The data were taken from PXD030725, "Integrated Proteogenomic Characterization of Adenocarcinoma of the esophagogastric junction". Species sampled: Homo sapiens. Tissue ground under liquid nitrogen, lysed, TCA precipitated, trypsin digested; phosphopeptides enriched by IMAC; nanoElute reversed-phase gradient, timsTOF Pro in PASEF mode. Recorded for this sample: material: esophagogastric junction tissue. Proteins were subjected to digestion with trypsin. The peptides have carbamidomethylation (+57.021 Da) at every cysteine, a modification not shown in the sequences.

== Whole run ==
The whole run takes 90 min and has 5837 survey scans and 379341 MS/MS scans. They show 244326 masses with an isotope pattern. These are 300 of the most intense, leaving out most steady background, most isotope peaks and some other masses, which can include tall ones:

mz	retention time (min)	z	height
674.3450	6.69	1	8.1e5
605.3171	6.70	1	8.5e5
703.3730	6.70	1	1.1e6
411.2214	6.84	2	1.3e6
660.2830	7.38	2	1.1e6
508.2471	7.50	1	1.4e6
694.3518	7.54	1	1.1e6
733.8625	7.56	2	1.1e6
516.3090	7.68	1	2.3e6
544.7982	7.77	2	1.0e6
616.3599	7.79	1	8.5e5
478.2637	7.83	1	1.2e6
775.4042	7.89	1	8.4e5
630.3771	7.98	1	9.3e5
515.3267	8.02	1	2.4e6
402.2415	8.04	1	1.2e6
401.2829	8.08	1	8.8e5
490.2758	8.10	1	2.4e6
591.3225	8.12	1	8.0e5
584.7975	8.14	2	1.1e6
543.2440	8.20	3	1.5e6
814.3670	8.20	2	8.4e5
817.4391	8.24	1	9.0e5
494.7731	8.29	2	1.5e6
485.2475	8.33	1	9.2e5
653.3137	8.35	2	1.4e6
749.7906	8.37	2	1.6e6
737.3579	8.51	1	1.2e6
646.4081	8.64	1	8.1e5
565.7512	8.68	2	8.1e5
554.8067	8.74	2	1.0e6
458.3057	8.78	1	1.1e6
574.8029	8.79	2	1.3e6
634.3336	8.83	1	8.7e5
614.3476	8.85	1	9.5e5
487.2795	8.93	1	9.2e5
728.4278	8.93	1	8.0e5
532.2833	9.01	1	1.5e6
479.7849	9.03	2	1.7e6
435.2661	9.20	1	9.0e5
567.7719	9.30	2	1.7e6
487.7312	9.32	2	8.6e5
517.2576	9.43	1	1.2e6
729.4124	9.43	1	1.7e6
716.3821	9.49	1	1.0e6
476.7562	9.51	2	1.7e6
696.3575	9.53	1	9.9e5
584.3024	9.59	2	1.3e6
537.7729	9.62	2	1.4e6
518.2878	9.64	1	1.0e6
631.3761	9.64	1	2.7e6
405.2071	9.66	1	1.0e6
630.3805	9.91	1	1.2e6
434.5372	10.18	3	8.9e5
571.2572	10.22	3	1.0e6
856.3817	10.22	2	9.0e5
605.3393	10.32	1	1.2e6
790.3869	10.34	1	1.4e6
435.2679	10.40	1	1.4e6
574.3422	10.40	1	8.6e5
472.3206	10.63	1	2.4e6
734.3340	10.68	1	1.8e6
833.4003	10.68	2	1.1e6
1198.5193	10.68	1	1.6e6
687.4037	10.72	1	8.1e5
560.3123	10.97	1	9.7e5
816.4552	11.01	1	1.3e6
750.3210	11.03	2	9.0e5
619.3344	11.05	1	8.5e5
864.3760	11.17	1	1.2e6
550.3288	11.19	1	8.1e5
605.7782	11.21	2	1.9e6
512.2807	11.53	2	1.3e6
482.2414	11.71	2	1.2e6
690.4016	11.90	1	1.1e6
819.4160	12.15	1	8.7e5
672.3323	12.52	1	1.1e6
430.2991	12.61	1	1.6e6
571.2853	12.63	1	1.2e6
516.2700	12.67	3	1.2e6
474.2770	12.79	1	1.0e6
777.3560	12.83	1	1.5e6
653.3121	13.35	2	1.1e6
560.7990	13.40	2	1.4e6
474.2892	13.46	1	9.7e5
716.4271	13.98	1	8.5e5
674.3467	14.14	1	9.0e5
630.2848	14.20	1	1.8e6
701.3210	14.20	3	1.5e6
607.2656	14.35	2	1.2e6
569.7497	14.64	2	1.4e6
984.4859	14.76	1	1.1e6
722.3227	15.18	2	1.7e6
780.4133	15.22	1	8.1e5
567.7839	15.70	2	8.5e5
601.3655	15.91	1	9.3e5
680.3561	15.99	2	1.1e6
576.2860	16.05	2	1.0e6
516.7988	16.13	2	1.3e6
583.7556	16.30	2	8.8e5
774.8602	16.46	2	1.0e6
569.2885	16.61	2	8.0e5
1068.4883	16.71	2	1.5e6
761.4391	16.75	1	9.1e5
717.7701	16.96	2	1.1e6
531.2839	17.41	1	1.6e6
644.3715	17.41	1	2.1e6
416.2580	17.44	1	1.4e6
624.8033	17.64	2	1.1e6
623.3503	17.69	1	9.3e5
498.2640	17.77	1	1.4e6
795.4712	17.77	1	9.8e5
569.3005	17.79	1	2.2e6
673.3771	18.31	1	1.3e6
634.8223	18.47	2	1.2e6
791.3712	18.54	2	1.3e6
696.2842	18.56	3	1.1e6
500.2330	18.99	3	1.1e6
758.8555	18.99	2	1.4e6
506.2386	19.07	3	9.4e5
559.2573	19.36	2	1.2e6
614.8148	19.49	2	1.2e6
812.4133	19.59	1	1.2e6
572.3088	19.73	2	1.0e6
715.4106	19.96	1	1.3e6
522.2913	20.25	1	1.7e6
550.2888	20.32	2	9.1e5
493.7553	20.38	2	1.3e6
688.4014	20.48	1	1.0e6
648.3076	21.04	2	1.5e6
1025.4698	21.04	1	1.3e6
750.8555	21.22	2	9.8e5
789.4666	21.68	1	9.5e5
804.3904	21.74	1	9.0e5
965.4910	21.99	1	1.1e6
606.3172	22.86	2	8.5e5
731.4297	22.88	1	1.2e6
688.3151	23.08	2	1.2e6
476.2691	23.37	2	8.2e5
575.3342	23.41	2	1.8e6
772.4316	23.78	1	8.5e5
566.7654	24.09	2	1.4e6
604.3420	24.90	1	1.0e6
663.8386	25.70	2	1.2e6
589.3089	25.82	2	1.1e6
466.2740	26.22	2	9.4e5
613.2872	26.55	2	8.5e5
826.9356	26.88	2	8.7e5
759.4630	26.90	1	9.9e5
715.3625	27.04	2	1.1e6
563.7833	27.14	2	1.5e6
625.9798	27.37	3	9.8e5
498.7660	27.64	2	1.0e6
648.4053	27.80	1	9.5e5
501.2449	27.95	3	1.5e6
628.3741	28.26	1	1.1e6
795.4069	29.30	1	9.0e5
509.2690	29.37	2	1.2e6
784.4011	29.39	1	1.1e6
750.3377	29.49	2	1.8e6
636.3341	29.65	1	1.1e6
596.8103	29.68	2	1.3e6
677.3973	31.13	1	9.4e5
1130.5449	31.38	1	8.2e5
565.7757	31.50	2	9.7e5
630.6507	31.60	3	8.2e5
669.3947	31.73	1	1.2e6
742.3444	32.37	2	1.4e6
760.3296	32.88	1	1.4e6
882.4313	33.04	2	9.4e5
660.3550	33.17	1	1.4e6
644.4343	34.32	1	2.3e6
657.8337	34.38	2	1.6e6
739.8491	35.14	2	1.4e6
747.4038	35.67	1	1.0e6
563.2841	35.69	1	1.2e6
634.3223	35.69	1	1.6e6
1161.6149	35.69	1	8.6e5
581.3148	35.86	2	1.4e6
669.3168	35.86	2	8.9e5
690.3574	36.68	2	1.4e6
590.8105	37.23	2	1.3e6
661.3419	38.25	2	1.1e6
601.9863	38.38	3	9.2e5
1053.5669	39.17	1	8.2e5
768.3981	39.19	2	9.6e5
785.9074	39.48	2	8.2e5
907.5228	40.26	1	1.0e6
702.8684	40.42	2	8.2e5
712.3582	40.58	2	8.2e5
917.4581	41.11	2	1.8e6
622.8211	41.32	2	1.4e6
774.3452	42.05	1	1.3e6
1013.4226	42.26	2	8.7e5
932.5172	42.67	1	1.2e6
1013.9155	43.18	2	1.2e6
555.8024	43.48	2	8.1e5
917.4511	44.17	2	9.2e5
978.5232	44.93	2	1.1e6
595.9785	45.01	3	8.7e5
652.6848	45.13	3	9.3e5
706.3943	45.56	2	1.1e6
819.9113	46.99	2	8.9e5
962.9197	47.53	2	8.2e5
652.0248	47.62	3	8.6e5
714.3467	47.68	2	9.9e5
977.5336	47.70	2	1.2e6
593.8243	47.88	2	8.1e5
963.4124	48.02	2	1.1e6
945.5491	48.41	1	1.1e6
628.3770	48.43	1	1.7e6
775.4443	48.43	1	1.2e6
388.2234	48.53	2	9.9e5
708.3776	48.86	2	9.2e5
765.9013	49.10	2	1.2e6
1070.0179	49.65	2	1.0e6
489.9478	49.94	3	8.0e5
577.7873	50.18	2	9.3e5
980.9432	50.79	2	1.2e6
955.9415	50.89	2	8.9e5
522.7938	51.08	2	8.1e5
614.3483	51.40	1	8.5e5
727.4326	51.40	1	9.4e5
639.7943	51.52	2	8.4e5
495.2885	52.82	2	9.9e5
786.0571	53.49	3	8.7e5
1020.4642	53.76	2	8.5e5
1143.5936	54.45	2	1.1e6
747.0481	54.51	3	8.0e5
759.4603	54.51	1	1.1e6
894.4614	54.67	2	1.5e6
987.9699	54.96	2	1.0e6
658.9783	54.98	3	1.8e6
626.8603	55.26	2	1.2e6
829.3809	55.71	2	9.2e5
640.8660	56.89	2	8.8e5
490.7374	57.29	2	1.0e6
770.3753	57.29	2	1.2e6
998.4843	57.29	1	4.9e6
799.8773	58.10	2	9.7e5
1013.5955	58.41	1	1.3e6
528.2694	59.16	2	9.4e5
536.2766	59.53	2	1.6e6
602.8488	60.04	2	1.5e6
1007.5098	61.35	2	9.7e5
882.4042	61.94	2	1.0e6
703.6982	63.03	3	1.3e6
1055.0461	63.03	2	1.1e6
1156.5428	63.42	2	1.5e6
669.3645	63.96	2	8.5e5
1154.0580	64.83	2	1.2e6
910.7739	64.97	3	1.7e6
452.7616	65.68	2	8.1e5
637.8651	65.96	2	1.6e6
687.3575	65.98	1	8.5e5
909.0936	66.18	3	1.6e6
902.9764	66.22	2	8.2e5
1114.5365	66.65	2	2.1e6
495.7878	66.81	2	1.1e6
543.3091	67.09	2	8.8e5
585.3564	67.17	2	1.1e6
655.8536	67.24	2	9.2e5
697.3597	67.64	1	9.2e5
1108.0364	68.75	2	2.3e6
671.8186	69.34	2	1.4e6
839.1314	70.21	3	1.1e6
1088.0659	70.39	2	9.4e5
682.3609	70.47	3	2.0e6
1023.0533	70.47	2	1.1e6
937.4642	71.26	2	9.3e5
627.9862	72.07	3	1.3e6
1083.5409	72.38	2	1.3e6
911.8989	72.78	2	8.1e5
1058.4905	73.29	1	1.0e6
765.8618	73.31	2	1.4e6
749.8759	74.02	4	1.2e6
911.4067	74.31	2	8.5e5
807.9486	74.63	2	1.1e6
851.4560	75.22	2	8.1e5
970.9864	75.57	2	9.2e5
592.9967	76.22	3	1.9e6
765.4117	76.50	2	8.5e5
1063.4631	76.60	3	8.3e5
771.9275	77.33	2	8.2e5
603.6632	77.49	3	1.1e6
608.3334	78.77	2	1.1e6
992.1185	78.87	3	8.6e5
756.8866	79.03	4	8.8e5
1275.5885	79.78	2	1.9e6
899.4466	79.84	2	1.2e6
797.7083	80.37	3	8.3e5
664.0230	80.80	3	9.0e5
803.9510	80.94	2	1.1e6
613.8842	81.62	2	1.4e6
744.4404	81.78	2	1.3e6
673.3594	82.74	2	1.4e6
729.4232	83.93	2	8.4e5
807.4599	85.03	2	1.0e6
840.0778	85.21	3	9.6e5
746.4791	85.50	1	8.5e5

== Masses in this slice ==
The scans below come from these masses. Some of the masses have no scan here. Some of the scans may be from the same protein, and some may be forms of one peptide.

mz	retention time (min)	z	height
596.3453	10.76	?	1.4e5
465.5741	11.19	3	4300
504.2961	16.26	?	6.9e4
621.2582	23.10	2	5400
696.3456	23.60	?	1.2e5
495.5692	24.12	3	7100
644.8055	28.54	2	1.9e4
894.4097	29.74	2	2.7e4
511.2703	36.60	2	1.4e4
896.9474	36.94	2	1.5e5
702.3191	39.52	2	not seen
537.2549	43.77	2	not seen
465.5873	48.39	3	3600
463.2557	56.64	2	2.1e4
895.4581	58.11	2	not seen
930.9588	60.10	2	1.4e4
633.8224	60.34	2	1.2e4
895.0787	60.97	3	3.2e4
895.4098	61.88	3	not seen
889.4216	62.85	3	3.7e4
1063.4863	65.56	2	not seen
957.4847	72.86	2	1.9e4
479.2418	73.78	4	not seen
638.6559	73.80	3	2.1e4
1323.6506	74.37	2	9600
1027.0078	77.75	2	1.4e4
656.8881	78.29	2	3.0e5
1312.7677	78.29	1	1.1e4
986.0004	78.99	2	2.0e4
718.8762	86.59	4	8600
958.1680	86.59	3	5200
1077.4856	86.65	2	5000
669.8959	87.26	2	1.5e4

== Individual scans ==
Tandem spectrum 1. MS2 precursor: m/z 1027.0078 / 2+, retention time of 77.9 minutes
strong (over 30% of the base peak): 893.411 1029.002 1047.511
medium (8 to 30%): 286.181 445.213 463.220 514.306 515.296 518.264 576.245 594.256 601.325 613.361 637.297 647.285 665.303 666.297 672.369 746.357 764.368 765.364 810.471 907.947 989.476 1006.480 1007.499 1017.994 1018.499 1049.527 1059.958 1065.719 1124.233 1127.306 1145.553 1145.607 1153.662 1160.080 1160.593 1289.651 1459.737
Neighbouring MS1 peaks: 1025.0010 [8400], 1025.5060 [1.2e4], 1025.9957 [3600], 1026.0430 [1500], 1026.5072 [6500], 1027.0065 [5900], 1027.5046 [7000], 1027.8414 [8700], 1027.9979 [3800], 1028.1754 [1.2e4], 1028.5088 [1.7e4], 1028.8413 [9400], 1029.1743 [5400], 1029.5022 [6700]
Identified fragments: b_4-H2O (445.213); b_4 (463.220); y_4 (514.306); b_5-H2O (576.245); b_5 (594.256); y_5 (601.325); b_6-H2O (647.285); b_6 (665.303); b_7-H2O (746.357); b_7 (764.368); b_8 (893.411); b_9 (1006.480); parent-H2O^2 (1017.994); parent-NH3^2 (1018.499); y_9 (1047.511); y_10 (1160.593); y_11 (1289.651); y_13 (1459.737)
Candidate peptides:
* M[+15.9949]TLTMAVELPDSFSPELR (confidence 90%)
From: Beta-adrenergic receptor kinase 1 (GRK2, P25098)

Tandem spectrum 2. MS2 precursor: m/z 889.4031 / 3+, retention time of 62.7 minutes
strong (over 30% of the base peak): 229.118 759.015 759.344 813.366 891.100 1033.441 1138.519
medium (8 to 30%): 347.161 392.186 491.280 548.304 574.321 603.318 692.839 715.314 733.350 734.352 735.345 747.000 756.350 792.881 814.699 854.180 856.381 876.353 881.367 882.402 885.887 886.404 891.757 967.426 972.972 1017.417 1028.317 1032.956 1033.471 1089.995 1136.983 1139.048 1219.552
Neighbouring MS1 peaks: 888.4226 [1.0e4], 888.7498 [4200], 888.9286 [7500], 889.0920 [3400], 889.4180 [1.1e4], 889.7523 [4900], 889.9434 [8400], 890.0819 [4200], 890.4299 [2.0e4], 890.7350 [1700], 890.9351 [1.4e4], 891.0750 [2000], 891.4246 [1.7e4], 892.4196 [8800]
Identified fragments: b_2 (229.118); b_3 (392.186); b_6 (733.350); y_12^2 (734.352); y_19^3 (759.015); y_20^3 (813.366); y_21^3 (856.381); y_15^2 (885.887); y_16^2 (967.426); y_17^2 (1032.956); y_20^2 (1219.552)
Candidate peptides:
* VEYPIMYSTDPEN[-17.0265]GHIFNCIQR (confidence 15%)
* VEYPIMYSTDPENGHIFN[-17.0265]CIQR (confidence 15%)
* VEYPIMYSTDPENGHIFNCIQ[-17.0265]R (confidence 5%)
* none of these (confidence 65%)
From: Glutathione S-transferase 3, mitochondrial (MGST3, O14880), if the peptide is right

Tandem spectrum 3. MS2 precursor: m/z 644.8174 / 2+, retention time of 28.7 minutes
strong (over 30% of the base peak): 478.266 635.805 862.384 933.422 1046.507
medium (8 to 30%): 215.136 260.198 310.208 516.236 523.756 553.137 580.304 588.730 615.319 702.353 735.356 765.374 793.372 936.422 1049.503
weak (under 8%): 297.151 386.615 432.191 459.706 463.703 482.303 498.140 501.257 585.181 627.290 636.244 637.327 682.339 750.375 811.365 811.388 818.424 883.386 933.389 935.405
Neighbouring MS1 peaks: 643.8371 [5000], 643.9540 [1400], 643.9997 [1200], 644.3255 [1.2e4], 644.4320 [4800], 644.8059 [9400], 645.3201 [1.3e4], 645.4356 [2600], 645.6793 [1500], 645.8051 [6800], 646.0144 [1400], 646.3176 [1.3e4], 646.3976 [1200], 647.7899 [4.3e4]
Identified fragments: a_2 (215.136); internal LACS (432.191); y_4 (478.266); y_9^2 (523.756); y_10^2 (580.304); y_5 (615.319); y_6 (702.353); b_7-H2O (793.372); y_7 (862.384); y_8 (933.422); y_9 (1046.507)
Candidate peptides:
* ELLACSHPFSK (confidence 99%)
From: Beta-adrenergic receptor kinase 1 (GRK2, P25098)

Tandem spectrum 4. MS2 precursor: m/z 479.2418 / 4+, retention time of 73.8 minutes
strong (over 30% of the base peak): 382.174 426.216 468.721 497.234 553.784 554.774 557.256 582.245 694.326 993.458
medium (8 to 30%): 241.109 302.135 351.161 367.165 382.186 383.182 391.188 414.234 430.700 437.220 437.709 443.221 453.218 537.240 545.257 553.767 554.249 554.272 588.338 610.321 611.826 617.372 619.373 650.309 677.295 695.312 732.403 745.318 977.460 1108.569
Identified fragments: b_3 (382.174); y_3 (426.216); b_4 (453.218); y_7^2 (468.721); y_8^2 (497.234); y_9-NH3^2 (545.257); y_9^2 (553.784); y_4 (557.256); b_5 (582.245); y_10^2 (610.321); y_5-NH3 (677.295); y_5 (694.326); y_8 (993.458)
Candidate peptides:
* FYAAEIILGLEHMHNR (confidence 99%)
From: Beta-adrenergic receptor kinase 1 (GRK2, P25098)

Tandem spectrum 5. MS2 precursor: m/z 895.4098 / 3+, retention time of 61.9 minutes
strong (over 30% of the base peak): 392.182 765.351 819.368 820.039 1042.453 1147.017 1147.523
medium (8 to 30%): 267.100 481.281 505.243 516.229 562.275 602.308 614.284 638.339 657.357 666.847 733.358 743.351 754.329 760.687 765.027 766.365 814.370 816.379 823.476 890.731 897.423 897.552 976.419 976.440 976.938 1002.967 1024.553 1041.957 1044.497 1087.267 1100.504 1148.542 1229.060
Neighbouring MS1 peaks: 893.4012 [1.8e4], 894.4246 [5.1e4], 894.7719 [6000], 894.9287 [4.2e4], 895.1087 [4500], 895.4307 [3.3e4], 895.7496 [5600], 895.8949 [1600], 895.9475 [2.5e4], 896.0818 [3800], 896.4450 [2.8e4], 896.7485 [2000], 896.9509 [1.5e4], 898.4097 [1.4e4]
Identified fragments: b_3 (392.182); b_5 (602.308); b_6 (733.358); y_12^2 (743.351); y_20^3 (819.368); y_16^2 (976.440); y_16^2+i (976.938); y_17^2 (1041.957); y_19^2 (1147.017)
Candidate peptides:
* VEYPIMYSTDPEN[+0.9840]GHIFNCIQR (confidence 45%)
* VEYPIMYSTDPENGHIFN[+0.9840]CIQR (confidence 10%)
* none of these (confidence 45%)
From: Glutathione S-transferase 3, mitochondrial (MGST3, O14880), if the peptide is right

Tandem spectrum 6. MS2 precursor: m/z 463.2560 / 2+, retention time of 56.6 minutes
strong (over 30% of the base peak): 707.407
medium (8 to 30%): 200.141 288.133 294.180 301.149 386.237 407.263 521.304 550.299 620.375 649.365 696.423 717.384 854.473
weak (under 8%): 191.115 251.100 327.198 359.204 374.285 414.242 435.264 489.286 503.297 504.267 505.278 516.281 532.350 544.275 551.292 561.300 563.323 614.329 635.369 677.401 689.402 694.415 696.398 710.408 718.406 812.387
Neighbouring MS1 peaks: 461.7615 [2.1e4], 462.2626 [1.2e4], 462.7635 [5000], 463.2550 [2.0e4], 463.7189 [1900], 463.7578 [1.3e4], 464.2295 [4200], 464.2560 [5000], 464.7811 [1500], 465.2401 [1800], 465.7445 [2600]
Identified fragments: a_2 (191.115); b_3-H2O (288.133); y_2 (294.180); internal SVN (301.149); y_3 (407.263); y_4-H2O (503.297); y_4 (521.304); b_6-H2O (614.329); y_5 (620.375); y_6 (707.407); y_7 (854.473)
Candidate peptides:
* AFSVNIFK (confidence 99%)
From: Lysosome-associated membrane glycoprotein 1 (LAMP1, P11279)

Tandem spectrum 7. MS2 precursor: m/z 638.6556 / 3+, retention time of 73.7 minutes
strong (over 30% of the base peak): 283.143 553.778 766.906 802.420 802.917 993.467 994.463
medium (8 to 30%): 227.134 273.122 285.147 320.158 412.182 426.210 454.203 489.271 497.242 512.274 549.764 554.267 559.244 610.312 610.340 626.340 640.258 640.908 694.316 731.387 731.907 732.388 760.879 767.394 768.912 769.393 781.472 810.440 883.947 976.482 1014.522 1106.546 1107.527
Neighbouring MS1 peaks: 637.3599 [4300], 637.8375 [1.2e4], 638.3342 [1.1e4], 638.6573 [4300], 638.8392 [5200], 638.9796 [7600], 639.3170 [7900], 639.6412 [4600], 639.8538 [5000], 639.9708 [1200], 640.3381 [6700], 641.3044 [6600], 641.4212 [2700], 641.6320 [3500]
Same neutral mass as scan 4, at another charge and at about the same time. The peaks in common include scan 4's y_5, y_8, y_8^2, y_9^2 and y_10^2.
Identified fragments: a_2 (283.143); y_6^2 (412.182); y_8^2 (497.242); y_9^2 (553.778); y_10^2 (610.312); y_5 (694.316); y_12^2 (731.387); y_13^2 (766.906); y_14^2 (802.420); y_14^2+i (802.917); y_15^2 (883.947); y_8 (993.467); y_8+i (994.463); y_9 (1106.546)
Candidate peptides:
* FYAAEIILGLEHMHNR (confidence 99%)
From: Beta-adrenergic receptor kinase 1 (GRK2, P25098)

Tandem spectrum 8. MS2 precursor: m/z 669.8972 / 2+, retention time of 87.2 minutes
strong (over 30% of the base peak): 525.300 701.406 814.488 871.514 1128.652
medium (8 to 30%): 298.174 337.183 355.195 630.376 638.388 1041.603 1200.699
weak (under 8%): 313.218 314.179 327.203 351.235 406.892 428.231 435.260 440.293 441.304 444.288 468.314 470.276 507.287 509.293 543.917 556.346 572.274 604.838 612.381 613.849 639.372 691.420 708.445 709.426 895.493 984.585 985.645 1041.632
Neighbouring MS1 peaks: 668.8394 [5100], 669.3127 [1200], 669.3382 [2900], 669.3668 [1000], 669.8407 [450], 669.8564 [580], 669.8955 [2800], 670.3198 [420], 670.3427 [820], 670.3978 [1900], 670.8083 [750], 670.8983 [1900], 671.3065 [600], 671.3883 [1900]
Identified fragments: b_3 (298.174); y_3-NH3 (314.179); a_4 (327.203); b_4-H2O (337.183); b_4 (355.195); y_4 (444.288); internal AWIV (470.276); b_6-H2O (507.287); b_6 (525.300); y_5 (630.376); b_7 (638.388); b_8-H2O (691.420); y_6 (701.406); b_8 (709.426); y_7 (814.488); y_8 (871.514); b_9 (895.493); y_9 (984.585); y_10 (1041.632); y_11 (1128.652)
Candidate peptides:
* [+26.0157]-IASGLGLAWIVGR (confidence 85%)
* none of these (confidence 15%)
From: Glutathione S-transferase 3, mitochondrial (MGST3, O14880)

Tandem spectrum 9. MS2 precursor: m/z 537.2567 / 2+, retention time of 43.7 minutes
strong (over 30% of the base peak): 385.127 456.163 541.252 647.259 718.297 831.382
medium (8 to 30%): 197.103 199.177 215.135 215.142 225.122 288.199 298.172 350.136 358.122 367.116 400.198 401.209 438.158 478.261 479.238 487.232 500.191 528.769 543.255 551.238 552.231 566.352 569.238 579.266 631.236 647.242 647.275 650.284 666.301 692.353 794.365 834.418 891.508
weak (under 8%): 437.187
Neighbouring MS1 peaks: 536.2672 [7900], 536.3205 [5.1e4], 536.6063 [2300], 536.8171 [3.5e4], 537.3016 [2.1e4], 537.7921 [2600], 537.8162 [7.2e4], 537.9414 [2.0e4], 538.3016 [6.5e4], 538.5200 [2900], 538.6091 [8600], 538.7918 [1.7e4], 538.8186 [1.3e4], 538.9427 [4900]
Against scan 3, the neutral mass is about 215.12 Da lighter. Shifted by that mass: that scan's y_5 to 400.198 (y_3 here), y_6 to 487.232 (y_4 here), y_7 to 647.259 (y_5 here), y_8 to 718.297 (y_6 here), y_9 to 831.382 (y_7 here).
Identified fragments: a_2 (215.142); b_2-H2O (225.122); internal CSH-H2O (367.116); internal CSH (385.127); y_3 (400.198); internal ACSH (456.163); y_4 (487.232); y_5 (647.259); y_6 (718.297); y_7 (831.382)
Candidate peptides:
* ELLACSHPF (confidence 99%)
From: Beta-adrenergic receptor kinase 1 (GRK2, P25098)

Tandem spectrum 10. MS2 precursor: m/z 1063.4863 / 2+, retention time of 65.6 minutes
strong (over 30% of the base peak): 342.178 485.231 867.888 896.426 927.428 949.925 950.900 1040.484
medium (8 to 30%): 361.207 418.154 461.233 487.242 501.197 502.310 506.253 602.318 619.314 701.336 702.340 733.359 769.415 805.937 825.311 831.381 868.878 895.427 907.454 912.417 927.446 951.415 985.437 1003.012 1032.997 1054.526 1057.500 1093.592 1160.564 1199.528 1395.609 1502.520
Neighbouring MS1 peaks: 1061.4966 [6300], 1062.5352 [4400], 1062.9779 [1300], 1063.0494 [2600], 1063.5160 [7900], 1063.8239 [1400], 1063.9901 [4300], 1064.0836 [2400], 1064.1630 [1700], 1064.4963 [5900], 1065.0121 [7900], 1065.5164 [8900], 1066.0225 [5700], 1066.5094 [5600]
Identified fragments: b_5 (602.318); y_6 (701.336); b_6 (733.359); y_15^2 (867.888); b_7 (896.426); y_8 (927.428); b_10 (1199.528)
Candidate peptides:
* VEYPIMYSTDPENGHIFN (confidence 85%)
* none of these (confidence 15%)
From: Glutathione S-transferase 3, mitochondrial (MGST3, O14880)

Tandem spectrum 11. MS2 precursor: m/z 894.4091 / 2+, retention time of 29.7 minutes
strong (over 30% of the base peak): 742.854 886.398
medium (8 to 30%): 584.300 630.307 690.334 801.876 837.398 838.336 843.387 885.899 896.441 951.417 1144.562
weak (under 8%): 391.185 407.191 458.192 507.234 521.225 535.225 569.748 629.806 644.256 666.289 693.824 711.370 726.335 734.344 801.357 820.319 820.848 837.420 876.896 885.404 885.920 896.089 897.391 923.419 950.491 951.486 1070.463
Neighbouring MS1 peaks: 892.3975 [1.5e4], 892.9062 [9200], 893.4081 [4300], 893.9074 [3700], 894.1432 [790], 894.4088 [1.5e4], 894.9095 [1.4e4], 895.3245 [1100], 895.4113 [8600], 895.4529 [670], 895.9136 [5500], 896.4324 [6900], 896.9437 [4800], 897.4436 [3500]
Identified fragments: internal PENGH (535.225); y_10^2 (629.806); b_6 (644.256); y_5 (690.334); y_12-NH3^2 (734.344); y_12^2 (742.854); b_8-H2O (820.319); y_6 (837.398); b_8 (838.336); parent-H2O^2 (885.404); parent-NH3^2 (885.899); a_9 (923.419); y_7 (950.491); b_9 (951.417); y_9 (1144.562)
Candidate peptides:
* STDPENGHIFNCIQR (confidence 90%)
From: Glutathione S-transferase 3, mitochondrial (MGST3, O14880)

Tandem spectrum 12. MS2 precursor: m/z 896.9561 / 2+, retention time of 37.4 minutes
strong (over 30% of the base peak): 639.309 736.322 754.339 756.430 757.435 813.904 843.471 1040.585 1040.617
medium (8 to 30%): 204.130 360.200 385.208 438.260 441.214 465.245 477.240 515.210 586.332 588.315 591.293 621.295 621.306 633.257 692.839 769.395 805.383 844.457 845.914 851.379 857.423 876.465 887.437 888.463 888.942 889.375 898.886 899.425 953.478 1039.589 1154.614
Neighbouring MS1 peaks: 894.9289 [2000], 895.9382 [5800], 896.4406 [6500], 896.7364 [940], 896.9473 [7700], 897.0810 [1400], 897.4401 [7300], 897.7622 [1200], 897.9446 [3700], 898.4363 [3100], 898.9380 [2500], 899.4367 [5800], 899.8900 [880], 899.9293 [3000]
Identified fragments: y_3 (360.200); internal SPSL (385.208); b_6-H2O (621.295); b_6 (639.309); b_7-H2O (736.322); b_7 (754.339); y_7 (756.430); y_8 (843.471); b_8 (851.379); parent-NH3^2 (888.463); y_10 (1039.589); y_11 (1154.614)
Candidate peptides:
* EPVANQDPVSPSLVQGR (confidence 90%)
From: Muscarinic acetylcholine receptor M2 (CHRM2, P08172)

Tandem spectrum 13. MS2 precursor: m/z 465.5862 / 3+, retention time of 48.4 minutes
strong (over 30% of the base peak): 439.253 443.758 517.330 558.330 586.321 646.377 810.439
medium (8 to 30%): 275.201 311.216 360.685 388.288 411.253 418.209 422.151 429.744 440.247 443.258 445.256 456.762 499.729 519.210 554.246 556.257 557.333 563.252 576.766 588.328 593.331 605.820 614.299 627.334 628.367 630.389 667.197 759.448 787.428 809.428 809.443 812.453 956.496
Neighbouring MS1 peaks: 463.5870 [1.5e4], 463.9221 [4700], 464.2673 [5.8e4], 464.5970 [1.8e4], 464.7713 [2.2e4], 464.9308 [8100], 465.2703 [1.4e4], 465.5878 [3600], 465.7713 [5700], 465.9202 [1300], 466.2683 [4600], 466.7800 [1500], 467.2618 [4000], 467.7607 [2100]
Identified fragments: y_3 (388.288); internal YEE (422.151); b_4 (439.253); y_4 (517.330); a_5 (558.330); b_5 (586.321); y_5-H2O (628.367); y_5 (646.377); y_6 (809.443); y_7 (956.496)
Candidate peptides:
* PLVEFYEEIKK (confidence 99%)
From: Beta-adrenergic receptor kinase 1 (GRK2, P25098)

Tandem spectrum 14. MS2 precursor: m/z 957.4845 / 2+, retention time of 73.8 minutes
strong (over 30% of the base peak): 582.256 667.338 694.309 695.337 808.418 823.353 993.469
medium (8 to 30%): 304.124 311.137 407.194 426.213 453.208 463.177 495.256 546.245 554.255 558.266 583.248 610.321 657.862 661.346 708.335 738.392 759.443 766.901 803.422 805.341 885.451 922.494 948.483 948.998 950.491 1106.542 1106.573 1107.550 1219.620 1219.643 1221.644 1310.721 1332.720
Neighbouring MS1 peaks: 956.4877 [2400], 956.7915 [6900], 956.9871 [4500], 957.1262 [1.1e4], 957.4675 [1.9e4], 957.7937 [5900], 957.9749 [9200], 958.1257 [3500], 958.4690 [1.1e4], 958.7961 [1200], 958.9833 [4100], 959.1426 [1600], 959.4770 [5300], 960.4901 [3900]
The same neutral mass as scan 7, at another charge and at about the same time. Shared peaks include that scan's y_5, y_8, y_9, y_10^2 and y_13^2.
Identified fragments: b_2 (311.137); y_3 (426.213); b_4 (453.208); a_5 (554.255); b_5 (582.256); y_10^2 (610.321); y_11-H2O^2 (657.862); a_6 (667.338); y_5 (694.309); b_6 (695.337); y_13^2 (766.901); y_6-H2O (805.341); b_7 (808.418); y_6 (823.353); parent-H2O^2 (948.483); y_8 (993.469); y_9 (1106.542); y_10 (1219.643); y_11 (1332.720)
Candidate peptides:
* FYAAEIILGLEHMHNR (confidence 99%)
From: Beta-adrenergic receptor kinase 1 (GRK2, P25098)

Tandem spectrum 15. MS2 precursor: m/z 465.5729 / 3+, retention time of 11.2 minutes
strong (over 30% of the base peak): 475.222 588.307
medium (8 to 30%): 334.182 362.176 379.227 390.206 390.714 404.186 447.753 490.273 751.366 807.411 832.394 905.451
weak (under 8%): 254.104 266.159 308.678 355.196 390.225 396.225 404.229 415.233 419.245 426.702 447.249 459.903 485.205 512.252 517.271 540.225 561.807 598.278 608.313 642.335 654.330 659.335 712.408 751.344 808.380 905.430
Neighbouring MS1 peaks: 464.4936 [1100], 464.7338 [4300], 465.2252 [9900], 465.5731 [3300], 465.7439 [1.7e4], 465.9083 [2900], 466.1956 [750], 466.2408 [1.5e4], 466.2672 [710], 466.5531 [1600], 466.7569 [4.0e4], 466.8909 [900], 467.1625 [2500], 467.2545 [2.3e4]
Identified fragments: internal HK (266.159); a_3 (334.182); b_3 (362.176); y_3 (404.186); parent-NH3^3 (459.903); y_4 (475.222); b_4 (490.273); y_9^2 (517.271); y_5 (588.307); y_11^2 (642.335); y_6 (751.366); b_7 (807.411); y_7 (808.380); y_8 (905.451)
Candidate peptides:
* [-18.0106]-EIHKPGYLANDR (confidence 85%)
* none of these (confidence 15%)
From: Radixin (RDX, P35241)

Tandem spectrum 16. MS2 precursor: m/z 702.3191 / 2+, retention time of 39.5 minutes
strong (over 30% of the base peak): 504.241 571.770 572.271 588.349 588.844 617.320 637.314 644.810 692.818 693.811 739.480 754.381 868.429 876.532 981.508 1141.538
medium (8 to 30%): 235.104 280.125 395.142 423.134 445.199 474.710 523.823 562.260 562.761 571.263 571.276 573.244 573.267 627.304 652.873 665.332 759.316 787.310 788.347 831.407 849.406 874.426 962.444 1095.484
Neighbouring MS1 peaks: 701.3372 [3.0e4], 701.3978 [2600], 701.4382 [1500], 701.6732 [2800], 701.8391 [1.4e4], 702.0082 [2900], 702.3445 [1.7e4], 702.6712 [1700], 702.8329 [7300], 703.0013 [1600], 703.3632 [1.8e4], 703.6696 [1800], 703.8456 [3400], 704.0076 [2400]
Identified fragments: a_2 (235.104); a_3 (395.142); b_3 (423.134); y_4 (504.241); y_9-H2O^2 (562.260); y_9-NH3^2 (562.761); y_9^2 (571.276); y_5 (617.320); y_10^2 (644.810); parent-NH3^2 (693.811); y_6 (754.381); b_6 (787.310); y_7 (868.429); y_8 (981.508); y_9 (1141.538)
Candidate peptides:
* DFCLNHLEEAR (confidence 99%)
From: Beta-adrenergic receptor kinase 1 (GRK2, P25098)

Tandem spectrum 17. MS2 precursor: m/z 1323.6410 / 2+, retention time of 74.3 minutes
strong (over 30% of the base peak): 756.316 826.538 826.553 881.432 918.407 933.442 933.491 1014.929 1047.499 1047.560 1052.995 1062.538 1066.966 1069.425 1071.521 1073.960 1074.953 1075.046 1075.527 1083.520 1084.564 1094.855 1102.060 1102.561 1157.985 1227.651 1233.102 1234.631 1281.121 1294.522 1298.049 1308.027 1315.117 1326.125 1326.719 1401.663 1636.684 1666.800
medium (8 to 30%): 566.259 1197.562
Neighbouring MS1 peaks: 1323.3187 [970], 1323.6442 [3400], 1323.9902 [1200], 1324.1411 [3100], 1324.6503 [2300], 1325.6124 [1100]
Identified fragments: b_8 (756.316); y_8 (933.491); b_11 (1083.520); y_19^2 (1102.060); b_12-NH3 (1197.562); parent-NH3^2 (1315.117)
Candidate peptides:
* GEGEAPQSLLTMEEIQSVEETQIK (confidence 60%)
* MAENREPRGAVEAELDPVEYTLR at M+1 (confidence 10%)
* none of these (confidence 30%)
From: Beta-adrenergic receptor kinase 1 (GRK2, P25098), if the peptide is right

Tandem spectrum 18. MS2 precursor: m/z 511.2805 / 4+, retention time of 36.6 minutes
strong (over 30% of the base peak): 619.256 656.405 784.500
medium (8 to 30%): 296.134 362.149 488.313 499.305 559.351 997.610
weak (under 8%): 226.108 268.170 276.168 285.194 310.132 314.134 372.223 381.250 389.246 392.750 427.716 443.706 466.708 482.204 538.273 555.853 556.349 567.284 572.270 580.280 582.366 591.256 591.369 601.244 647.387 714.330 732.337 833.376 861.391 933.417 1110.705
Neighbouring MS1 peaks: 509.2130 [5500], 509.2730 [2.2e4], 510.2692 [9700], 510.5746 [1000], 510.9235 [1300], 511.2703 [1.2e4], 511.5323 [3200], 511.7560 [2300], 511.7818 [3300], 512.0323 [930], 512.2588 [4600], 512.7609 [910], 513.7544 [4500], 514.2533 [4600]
Identified fragments: y_2 (276.168); internal SHA (296.134); b_6^2 (310.132); b_3 (362.149); y_3-NH3 (372.223); internal PAVL (381.250); y_3 (389.246); y_7^2 (392.750); b_9^2 (466.708); y_4 (488.313); y_10^2 (499.305); y_11^2 (555.853); y_5 (559.351); b_12^2 (580.280); y_12-H2O^2 (582.366); a_6 (591.256); y_12^2 (591.369); b_6-H2O (601.244); b_6 (619.256); y_13-NH3^2 (647.387); y_6 (656.405); b_7-H2O (714.330); b_7 (732.337); y_7 (784.500); b_8 (861.391); y_10 (997.610); y_11 (1110.705)
Candidate peptides:
* HSHAGELEALGGVKPAVLTR (confidence 99%)
From: Band 3 anion transport protein (SLC4A1, P02730)

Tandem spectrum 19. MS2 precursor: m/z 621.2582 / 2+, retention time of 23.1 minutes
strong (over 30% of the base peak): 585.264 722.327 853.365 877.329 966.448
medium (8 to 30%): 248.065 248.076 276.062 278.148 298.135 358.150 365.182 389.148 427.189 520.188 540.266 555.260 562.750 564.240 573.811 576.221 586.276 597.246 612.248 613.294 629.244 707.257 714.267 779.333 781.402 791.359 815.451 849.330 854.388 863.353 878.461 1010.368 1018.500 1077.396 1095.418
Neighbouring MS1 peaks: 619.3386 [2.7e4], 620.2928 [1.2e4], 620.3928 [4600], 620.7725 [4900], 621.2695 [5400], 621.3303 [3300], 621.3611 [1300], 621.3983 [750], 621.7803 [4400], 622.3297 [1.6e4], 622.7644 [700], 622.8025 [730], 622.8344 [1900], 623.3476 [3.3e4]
Identified fragments: a_2 (248.065); b_2 (276.062); internal HGY (358.150); y_3 (365.182); b_3 (389.148); y_7^2 (427.189); b_4 (520.188); y_5 (585.264); parent-H2O^2 (612.248); b_6 (714.267); y_6 (722.327); a_7 (849.330); y_7 (853.365); b_7 (877.329); y_8 (966.448); b_9-H2O (1077.396)
Candidate peptides:
* DCIMHGYMSK (confidence 99%)
From: Beta-adrenergic receptor kinase 1 (GRK2, P25098)

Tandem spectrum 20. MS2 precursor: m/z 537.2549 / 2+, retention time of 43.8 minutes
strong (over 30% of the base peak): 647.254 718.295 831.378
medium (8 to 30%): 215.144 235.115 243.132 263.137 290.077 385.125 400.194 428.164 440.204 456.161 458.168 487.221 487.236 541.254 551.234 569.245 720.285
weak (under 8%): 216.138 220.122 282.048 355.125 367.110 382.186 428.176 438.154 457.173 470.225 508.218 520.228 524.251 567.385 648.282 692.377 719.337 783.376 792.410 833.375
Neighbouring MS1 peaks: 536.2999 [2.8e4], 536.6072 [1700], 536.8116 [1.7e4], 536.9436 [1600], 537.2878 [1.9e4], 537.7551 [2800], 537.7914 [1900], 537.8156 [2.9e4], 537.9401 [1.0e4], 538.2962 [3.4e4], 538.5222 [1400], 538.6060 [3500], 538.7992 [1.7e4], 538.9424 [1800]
The same precursor as scan 9 and at about the same time. Recurring here: that scan's y_3, y_4, y_5, y_6 and y_7.
Identified fragments: y_4-H2O^2 (235.115); b_2 (243.132); y_2 (263.137); y_3-H2O (382.186); internal CSH (385.125); y_3 (400.194); internal ACSH (456.161); y_4 (487.221); y_5 (647.254); y_6 (718.295); y_7 (831.378)
Candidate peptides:
* ELLACSHPF (confidence 99%)
From: Beta-adrenergic receptor kinase 1 (GRK2, P25098)

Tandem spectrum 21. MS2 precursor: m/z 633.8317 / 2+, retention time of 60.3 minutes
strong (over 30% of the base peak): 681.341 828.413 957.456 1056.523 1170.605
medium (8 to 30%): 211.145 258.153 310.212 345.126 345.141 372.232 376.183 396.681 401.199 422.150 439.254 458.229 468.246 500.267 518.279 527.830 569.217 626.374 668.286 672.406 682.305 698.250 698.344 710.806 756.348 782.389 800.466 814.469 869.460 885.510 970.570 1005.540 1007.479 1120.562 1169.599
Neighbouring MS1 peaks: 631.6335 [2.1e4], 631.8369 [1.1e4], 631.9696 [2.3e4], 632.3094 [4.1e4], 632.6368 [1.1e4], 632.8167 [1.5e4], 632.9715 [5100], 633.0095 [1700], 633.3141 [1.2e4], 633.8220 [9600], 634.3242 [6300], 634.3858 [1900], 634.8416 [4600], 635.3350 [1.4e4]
Relative to scan 13, this peptide measures about 128.09 Da lighter. Recurring here: that scan's b_4. Moved by the same mass: that scan's y_5 to 518.279 (y_4 here), y_6 to 681.341 (y_5 here), y_7 to 828.413 (y_6 here).
Identified fragments: b_2 (211.145); b_3 (310.212); internal VEF (376.183); b_4 (439.254); y_4-H2O (500.267); y_4 (518.279); y_5 (681.341); y_6 (828.413); y_7 (957.456); b_8 (1007.479); y_8 (1056.523); b_9 (1120.562); y_9 (1169.599)
Candidate peptides:
* PLVEFYEEIK (confidence 99%)
From: Beta-adrenergic receptor kinase 1 (GRK2, P25098)

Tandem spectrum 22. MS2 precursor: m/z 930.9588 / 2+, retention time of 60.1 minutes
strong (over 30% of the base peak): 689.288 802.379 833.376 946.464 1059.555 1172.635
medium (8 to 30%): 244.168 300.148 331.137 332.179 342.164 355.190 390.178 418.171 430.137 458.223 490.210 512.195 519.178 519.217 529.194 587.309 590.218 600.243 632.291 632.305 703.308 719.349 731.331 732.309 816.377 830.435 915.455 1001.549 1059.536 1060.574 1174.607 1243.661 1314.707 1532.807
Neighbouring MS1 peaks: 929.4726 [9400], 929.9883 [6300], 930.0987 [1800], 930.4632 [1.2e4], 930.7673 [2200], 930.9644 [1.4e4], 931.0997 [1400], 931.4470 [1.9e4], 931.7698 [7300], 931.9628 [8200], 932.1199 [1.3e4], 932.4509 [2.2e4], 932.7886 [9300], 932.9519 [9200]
Identified fragments: y_2 (244.168); b_3 (331.137); a_4 (390.178); b_4 (418.171); b_6-H2O (600.243); y_5 (632.305); b_7 (689.288); y_6 (719.349); b_8 (802.379); y_7 (833.376); b_9 (915.455); y_8 (946.464); y_9 (1059.555); y_10 (1172.635); y_11 (1243.661); y_12 (1314.707)
Candidate peptides:
* CAVSEAAIILNSCVEPK (confidence 99%)
From: Zinc finger RNA-binding protein (ZFR, Q96KR1)

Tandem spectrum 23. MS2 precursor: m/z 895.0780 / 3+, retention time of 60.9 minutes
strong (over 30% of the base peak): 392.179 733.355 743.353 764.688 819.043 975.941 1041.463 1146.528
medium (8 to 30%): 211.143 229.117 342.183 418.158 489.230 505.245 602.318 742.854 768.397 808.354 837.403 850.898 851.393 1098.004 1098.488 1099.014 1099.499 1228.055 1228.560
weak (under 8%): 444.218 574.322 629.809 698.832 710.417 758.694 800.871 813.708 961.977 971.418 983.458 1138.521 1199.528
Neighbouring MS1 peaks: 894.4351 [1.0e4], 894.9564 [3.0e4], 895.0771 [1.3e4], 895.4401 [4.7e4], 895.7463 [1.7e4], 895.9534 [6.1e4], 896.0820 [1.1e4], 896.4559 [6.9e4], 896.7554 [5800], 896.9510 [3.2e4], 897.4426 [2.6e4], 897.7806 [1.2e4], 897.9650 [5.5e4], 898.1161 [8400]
Compared with scan 10, the neutral mass is about 557.25 Da heavier. Shared peaks include scan 10's b_5, b_6 and b_10. Moved by the same mass, divided by the ion's charge: scan 10's y_15^2 to 1146.528 (y_19^2 here).
Identified fragments: internal PI (211.143); b_2 (229.117); internal PIM (342.183); b_3 (392.179); b_4 (489.230); internal YPIM (505.245); a_5 (574.322); b_5 (602.318); y_10^2 (629.809); b_6 (733.355); y_12^2 (742.854); y_12^2+i (743.353); y_19^3 (764.688); y_20^3 (819.043); y_6 (837.403); y_14^2 (850.898); y_14^2+i (851.393); y_16^2 (975.941); b_8 (983.458); y_17^2 (1041.463); y_18^2 (1098.004); y_19^2 (1146.528); b_10 (1199.528); y_20^2 (1228.055); y_20^2+i (1228.560)
Candidate peptides:
* VEYPIMYSTDPENGHIFNCIQR (confidence 90%)
From: Glutathione S-transferase 3, mitochondrial (MGST3, O14880)

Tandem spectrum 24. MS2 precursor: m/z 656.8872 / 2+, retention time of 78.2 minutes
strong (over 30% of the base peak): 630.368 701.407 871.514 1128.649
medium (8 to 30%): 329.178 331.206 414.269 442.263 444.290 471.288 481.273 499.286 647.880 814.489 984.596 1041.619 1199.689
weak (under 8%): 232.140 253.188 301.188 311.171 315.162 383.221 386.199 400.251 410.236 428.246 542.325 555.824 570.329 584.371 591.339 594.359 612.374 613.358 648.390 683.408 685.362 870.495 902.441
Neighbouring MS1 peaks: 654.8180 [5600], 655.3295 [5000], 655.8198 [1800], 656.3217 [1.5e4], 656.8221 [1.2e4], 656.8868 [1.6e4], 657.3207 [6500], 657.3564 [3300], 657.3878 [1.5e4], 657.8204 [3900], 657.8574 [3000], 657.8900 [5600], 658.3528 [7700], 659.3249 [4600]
Against scan 8, the neutral mass is about 26.02 Da lighter. The peaks in common include scan 8's y_4, y_5, y_6, y_7, y_8, y_9, y_10 and y_11. Shifted by that mass: scan 8's b_4 to 329.178, b_6 to 499.286, b_7 to 612.374, b_8 to 683.408.
Identified fragments: y_2 (232.140); a_4 (301.188); b_4-H2O (311.171); b_4 (329.178); y_3 (331.206); a_5 (414.269); b_5 (442.263); y_4 (444.290); a_6 (471.288); b_6-H2O (481.273); b_6 (499.286); y_11-H2O^2 (555.824); a_7 (584.371); y_12-H2O^2 (591.339); b_7-H2O (594.359); b_7 (612.374); y_5 (630.368); parent-H2O^2 (647.880); b_8 (683.408); y_6 (701.407); y_7 (814.489); y_8 (871.514); y_9 (984.596); y_10 (1041.619); y_11 (1128.649); y_12 (1199.689)
Candidate peptides:
* IASGLGLAWIVGR (confidence 99%)
From: Glutathione S-transferase 3, mitochondrial (MGST3, O14880)

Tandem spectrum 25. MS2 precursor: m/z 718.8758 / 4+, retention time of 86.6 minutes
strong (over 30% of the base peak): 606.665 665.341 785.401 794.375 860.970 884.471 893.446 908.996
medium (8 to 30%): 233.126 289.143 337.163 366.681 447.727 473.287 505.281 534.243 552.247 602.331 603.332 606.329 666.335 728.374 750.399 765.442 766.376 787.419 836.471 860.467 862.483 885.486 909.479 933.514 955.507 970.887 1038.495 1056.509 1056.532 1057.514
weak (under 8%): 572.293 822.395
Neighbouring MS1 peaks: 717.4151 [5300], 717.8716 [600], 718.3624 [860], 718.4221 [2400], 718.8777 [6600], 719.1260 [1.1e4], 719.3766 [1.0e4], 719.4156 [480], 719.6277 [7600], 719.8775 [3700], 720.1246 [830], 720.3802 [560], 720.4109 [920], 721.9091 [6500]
Identified fragments: b_3 (337.163); internal PFLF (505.281); b_5-H2O (534.243); b_5 (552.247); y_4 (572.293); internal PPFLF (602.331); y_16^3 (606.329); b_6 (665.341); y_6 (728.374); a_7 (766.376); y_7 (785.401); b_7 (794.375); y_15^2 (860.467); y_8 (884.471); b_8 (893.446); y_16^2 (908.996); y_9 (955.507); b_9-H2O (1038.495); b_9 (1056.509)
Candidate peptides:
* AHQNTLEVYPPFLFFLAVGGVYHPR (confidence 99%)
From: Glutathione S-transferase 3, mitochondrial (MGST3, O14880)

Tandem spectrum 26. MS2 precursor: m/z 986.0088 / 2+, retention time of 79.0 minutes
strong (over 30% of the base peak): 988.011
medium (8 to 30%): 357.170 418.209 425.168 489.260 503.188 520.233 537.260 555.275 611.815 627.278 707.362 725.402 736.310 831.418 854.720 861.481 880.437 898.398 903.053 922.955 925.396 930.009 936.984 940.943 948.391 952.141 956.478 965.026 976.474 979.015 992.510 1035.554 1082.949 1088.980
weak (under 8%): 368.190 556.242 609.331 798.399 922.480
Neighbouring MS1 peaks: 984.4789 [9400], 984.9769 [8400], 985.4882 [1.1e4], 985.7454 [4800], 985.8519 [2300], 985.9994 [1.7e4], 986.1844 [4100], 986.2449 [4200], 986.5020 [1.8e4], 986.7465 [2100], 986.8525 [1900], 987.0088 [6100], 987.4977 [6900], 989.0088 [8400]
Identified fragments: b_5-H2O (537.260); b_5 (555.275); y_9 (992.510)
Candidate peptides:
* TPLDQPVDIGTSLIQDMK (confidence 60%)
* none of these (confidence 40%)
From: Leucine-zipper-like transcriptional regulator 1 (LZTR1, Q8N653), if the peptide is right

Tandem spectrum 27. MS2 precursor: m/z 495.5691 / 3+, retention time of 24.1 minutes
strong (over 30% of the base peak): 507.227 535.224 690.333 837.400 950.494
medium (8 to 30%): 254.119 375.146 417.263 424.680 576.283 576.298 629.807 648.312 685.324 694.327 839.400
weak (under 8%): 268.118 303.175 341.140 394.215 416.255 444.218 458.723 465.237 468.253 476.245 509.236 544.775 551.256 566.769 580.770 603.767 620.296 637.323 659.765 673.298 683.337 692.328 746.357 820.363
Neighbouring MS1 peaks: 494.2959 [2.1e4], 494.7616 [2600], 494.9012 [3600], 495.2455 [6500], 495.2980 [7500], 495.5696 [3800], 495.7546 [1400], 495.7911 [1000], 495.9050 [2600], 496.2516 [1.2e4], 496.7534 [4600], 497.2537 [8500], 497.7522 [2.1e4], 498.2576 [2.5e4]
Relative to scan 11, this peptide measures about 303.12 Da lighter. The peaks in common include that scan's y_5, y_6, y_7 and y_10^2. Moved by the same mass: scan 11's b_6 to 341.140 (b_3 here), b_8 to 535.224 (b_5 here), b_9 to 648.312 (b_6 here).
Identified fragments: b_5^2 (268.118); y_2 (303.175); b_3 (341.140); y_3 (416.255); a_5 (507.227); b_5 (535.224); y_4 (576.298); y_10^2 (629.807); b_6 (648.312); y_5-NH3 (673.298); y_11-H2O^2 (685.324); y_5 (690.333); y_11^2 (694.327); y_6-NH3 (820.363); y_6 (837.400); y_7 (950.494)
Candidate peptides:
* PENGHIFNCIQR (confidence 99%)
From: Glutathione S-transferase 3, mitochondrial (MGST3, O14880)

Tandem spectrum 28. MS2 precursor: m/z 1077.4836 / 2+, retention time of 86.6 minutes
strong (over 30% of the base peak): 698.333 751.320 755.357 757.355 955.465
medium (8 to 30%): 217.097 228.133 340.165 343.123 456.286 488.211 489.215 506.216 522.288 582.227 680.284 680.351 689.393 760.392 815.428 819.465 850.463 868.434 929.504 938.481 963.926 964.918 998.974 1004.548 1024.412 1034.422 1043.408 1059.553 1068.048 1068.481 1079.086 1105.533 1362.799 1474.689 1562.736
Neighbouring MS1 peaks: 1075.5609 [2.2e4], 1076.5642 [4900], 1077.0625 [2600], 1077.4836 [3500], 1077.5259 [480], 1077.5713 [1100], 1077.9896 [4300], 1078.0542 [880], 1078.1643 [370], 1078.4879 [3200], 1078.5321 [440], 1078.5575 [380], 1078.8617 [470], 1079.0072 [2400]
Identified fragments: b_3 (228.133); b_5-H2O (488.211); b_5 (506.216); b_7 (680.284); y_5 (698.333); b_8 (751.320); y_6 (755.357); y_7 (868.434); y_8 (955.465); y_16^2 (963.926); b_10-H2O (1034.422); parent-H2O^2 (1068.481); y_12 (1474.689)
Candidate peptides:
* GVAYDSSADWFSLGCMLFK (confidence 90%)
From: Beta-adrenergic receptor kinase 1 (GRK2, P25098)

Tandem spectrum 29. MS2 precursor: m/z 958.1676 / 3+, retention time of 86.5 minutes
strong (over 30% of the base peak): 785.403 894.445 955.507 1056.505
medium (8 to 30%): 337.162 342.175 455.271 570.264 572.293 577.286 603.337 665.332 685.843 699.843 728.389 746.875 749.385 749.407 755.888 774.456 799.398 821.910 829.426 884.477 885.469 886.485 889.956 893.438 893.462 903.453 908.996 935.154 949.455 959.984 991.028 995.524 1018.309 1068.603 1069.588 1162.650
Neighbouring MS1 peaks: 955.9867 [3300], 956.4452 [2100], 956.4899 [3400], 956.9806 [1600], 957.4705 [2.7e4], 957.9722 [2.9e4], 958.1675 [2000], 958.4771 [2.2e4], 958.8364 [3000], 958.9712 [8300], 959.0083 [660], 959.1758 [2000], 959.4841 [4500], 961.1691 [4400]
Same neutral mass as scan 25, in a different charge state and at about the same time. Recurring here: that scan's b_8, b_9, y_4, y_6, y_7, y_8, y_9 and y_16^2.
Identified fragments: b_3 (337.162); y_4 (572.293); b_10^2 (577.286); b_6 (665.332); y_6 (728.389); b_13-H2O^2 (746.875); internal PPFLFF (749.407); b_13^2 (755.888); y_7 (785.403); b_14^2 (829.426); y_8 (884.477); b_8 (893.438); b_15-NH3^2 (894.445); y_16^2 (908.996); y_9 (955.507); b_9 (1056.505); y_10 (1068.603)
Candidate peptides:
* AHQNTLEVYPPFLFFLAVGGVYHPR (confidence 99%)
From: Glutathione S-transferase 3, mitochondrial (MGST3, O14880)

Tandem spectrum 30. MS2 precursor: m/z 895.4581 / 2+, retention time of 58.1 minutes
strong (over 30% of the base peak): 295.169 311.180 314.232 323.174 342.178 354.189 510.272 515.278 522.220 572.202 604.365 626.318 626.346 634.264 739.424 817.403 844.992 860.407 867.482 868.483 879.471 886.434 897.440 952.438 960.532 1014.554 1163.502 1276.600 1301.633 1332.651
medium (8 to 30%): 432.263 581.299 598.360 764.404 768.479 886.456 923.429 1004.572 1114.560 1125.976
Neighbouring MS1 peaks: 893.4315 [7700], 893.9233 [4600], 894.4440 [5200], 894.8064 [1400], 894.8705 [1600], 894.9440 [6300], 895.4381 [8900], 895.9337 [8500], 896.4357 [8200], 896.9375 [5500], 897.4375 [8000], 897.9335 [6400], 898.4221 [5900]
Identified fragments: y_3 (432.263); y_6 (739.424); y_7 (867.482); parent-H2O^2 (886.456); b_9 (923.429); y_8 (1014.554); b_12 (1301.633); y_11 (1332.651)
Candidate peptides:
* VGTTVCSAFQHLGWVK (confidence 90%)
From: Glutathione S-transferase 3, mitochondrial (MGST3, O14880)

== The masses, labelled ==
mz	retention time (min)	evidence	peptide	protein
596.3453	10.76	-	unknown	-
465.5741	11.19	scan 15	[-18.0106]-EIHKPGYLANDR	RDX
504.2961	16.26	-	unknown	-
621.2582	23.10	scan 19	DCIMHGYMSK	GRK2
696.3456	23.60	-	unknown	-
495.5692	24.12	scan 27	PENGHIFNCIQR	MGST3
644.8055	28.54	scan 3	ELLACSHPFSK	GRK2
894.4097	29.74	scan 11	STDPENGHIFNCIQR	MGST3
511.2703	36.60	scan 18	HSHAGELEALGGVKPAVLTR	SLC4A1
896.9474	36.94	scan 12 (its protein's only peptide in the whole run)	EPVANQDPVSPSLVQGR	CHRM2 (rests on one peptide)
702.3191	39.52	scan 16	DFCLNHLEEAR	GRK2
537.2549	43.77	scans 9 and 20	ELLACSHPF	GRK2
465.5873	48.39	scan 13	PLVEFYEEIKK	GRK2
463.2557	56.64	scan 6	AFSVNIFK	LAMP1
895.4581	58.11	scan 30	VGTTVCSAFQHLGWVK	MGST3
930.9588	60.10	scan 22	CAVSEAAIILNSCVEPK	ZFR
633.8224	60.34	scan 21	PLVEFYEEIK	GRK2
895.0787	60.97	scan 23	VEYPIMYSTDPENGHIFNCIQR	MGST3
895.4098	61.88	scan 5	VEYPIMYSTDPEN[+0.9840]GHIFNCIQR (only a guess)	MGST3, if the peptide is right
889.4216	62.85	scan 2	VEYPIMYSTDPEN[-17.0265]GHIFNCIQR (only a guess)	MGST3, if the peptide is right
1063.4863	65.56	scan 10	VEYPIMYSTDPENGHIFN	MGST3
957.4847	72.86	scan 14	FYAAEIILGLEHMHNR	GRK2
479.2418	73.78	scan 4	FYAAEIILGLEHMHNR	GRK2
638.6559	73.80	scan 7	FYAAEIILGLEHMHNR	GRK2
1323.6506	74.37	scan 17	GEGEAPQSLLTMEEIQSVEETQIK (uncertain)	GRK2, if the peptide is right
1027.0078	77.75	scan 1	M[+15.9949]TLTMAVELPDSFSPELR	GRK2
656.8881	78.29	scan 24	IASGLGLAWIVGR	MGST3
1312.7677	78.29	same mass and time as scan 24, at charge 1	IASGLGLAWIVGR	MGST3
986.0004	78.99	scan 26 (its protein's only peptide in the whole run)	TPLDQPVDIGTSLIQDMK (uncertain)	LZTR1, if the peptide is right (rests on one peptide)
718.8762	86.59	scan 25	AHQNTLEVYPPFLFFLAVGGVYHPR	MGST3
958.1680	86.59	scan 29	AHQNTLEVYPPFLFFLAVGGVYHPR	MGST3
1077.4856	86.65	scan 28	GVAYDSSADWFSLGCMLFK	GRK2
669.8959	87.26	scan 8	[+26.0157]-IASGLGLAWIVGR	MGST3

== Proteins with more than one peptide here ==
- Scans 1, 3, 4, 7, 9, 13, 14, 16, 19, 20, 21 and 28: 9 peptides of Beta-adrenergic receptor kinase 1 (GRK2, P25098). These scans cover residues 70-91, 116-126, 296-311, 365-383, 405-422 and 558-567 of its 689 residues. Scan 17 may belong here too.
- Scans 8, 10, 11, 23, 24, 25, 27, 29 and 30: 7 peptides of Glutathione S-transferase 3, mitochondrial (MGST3, O14880). These scans cover residues 38-97 and 126-141 of its 152 residues. Scans 2 and 5 may belong here too.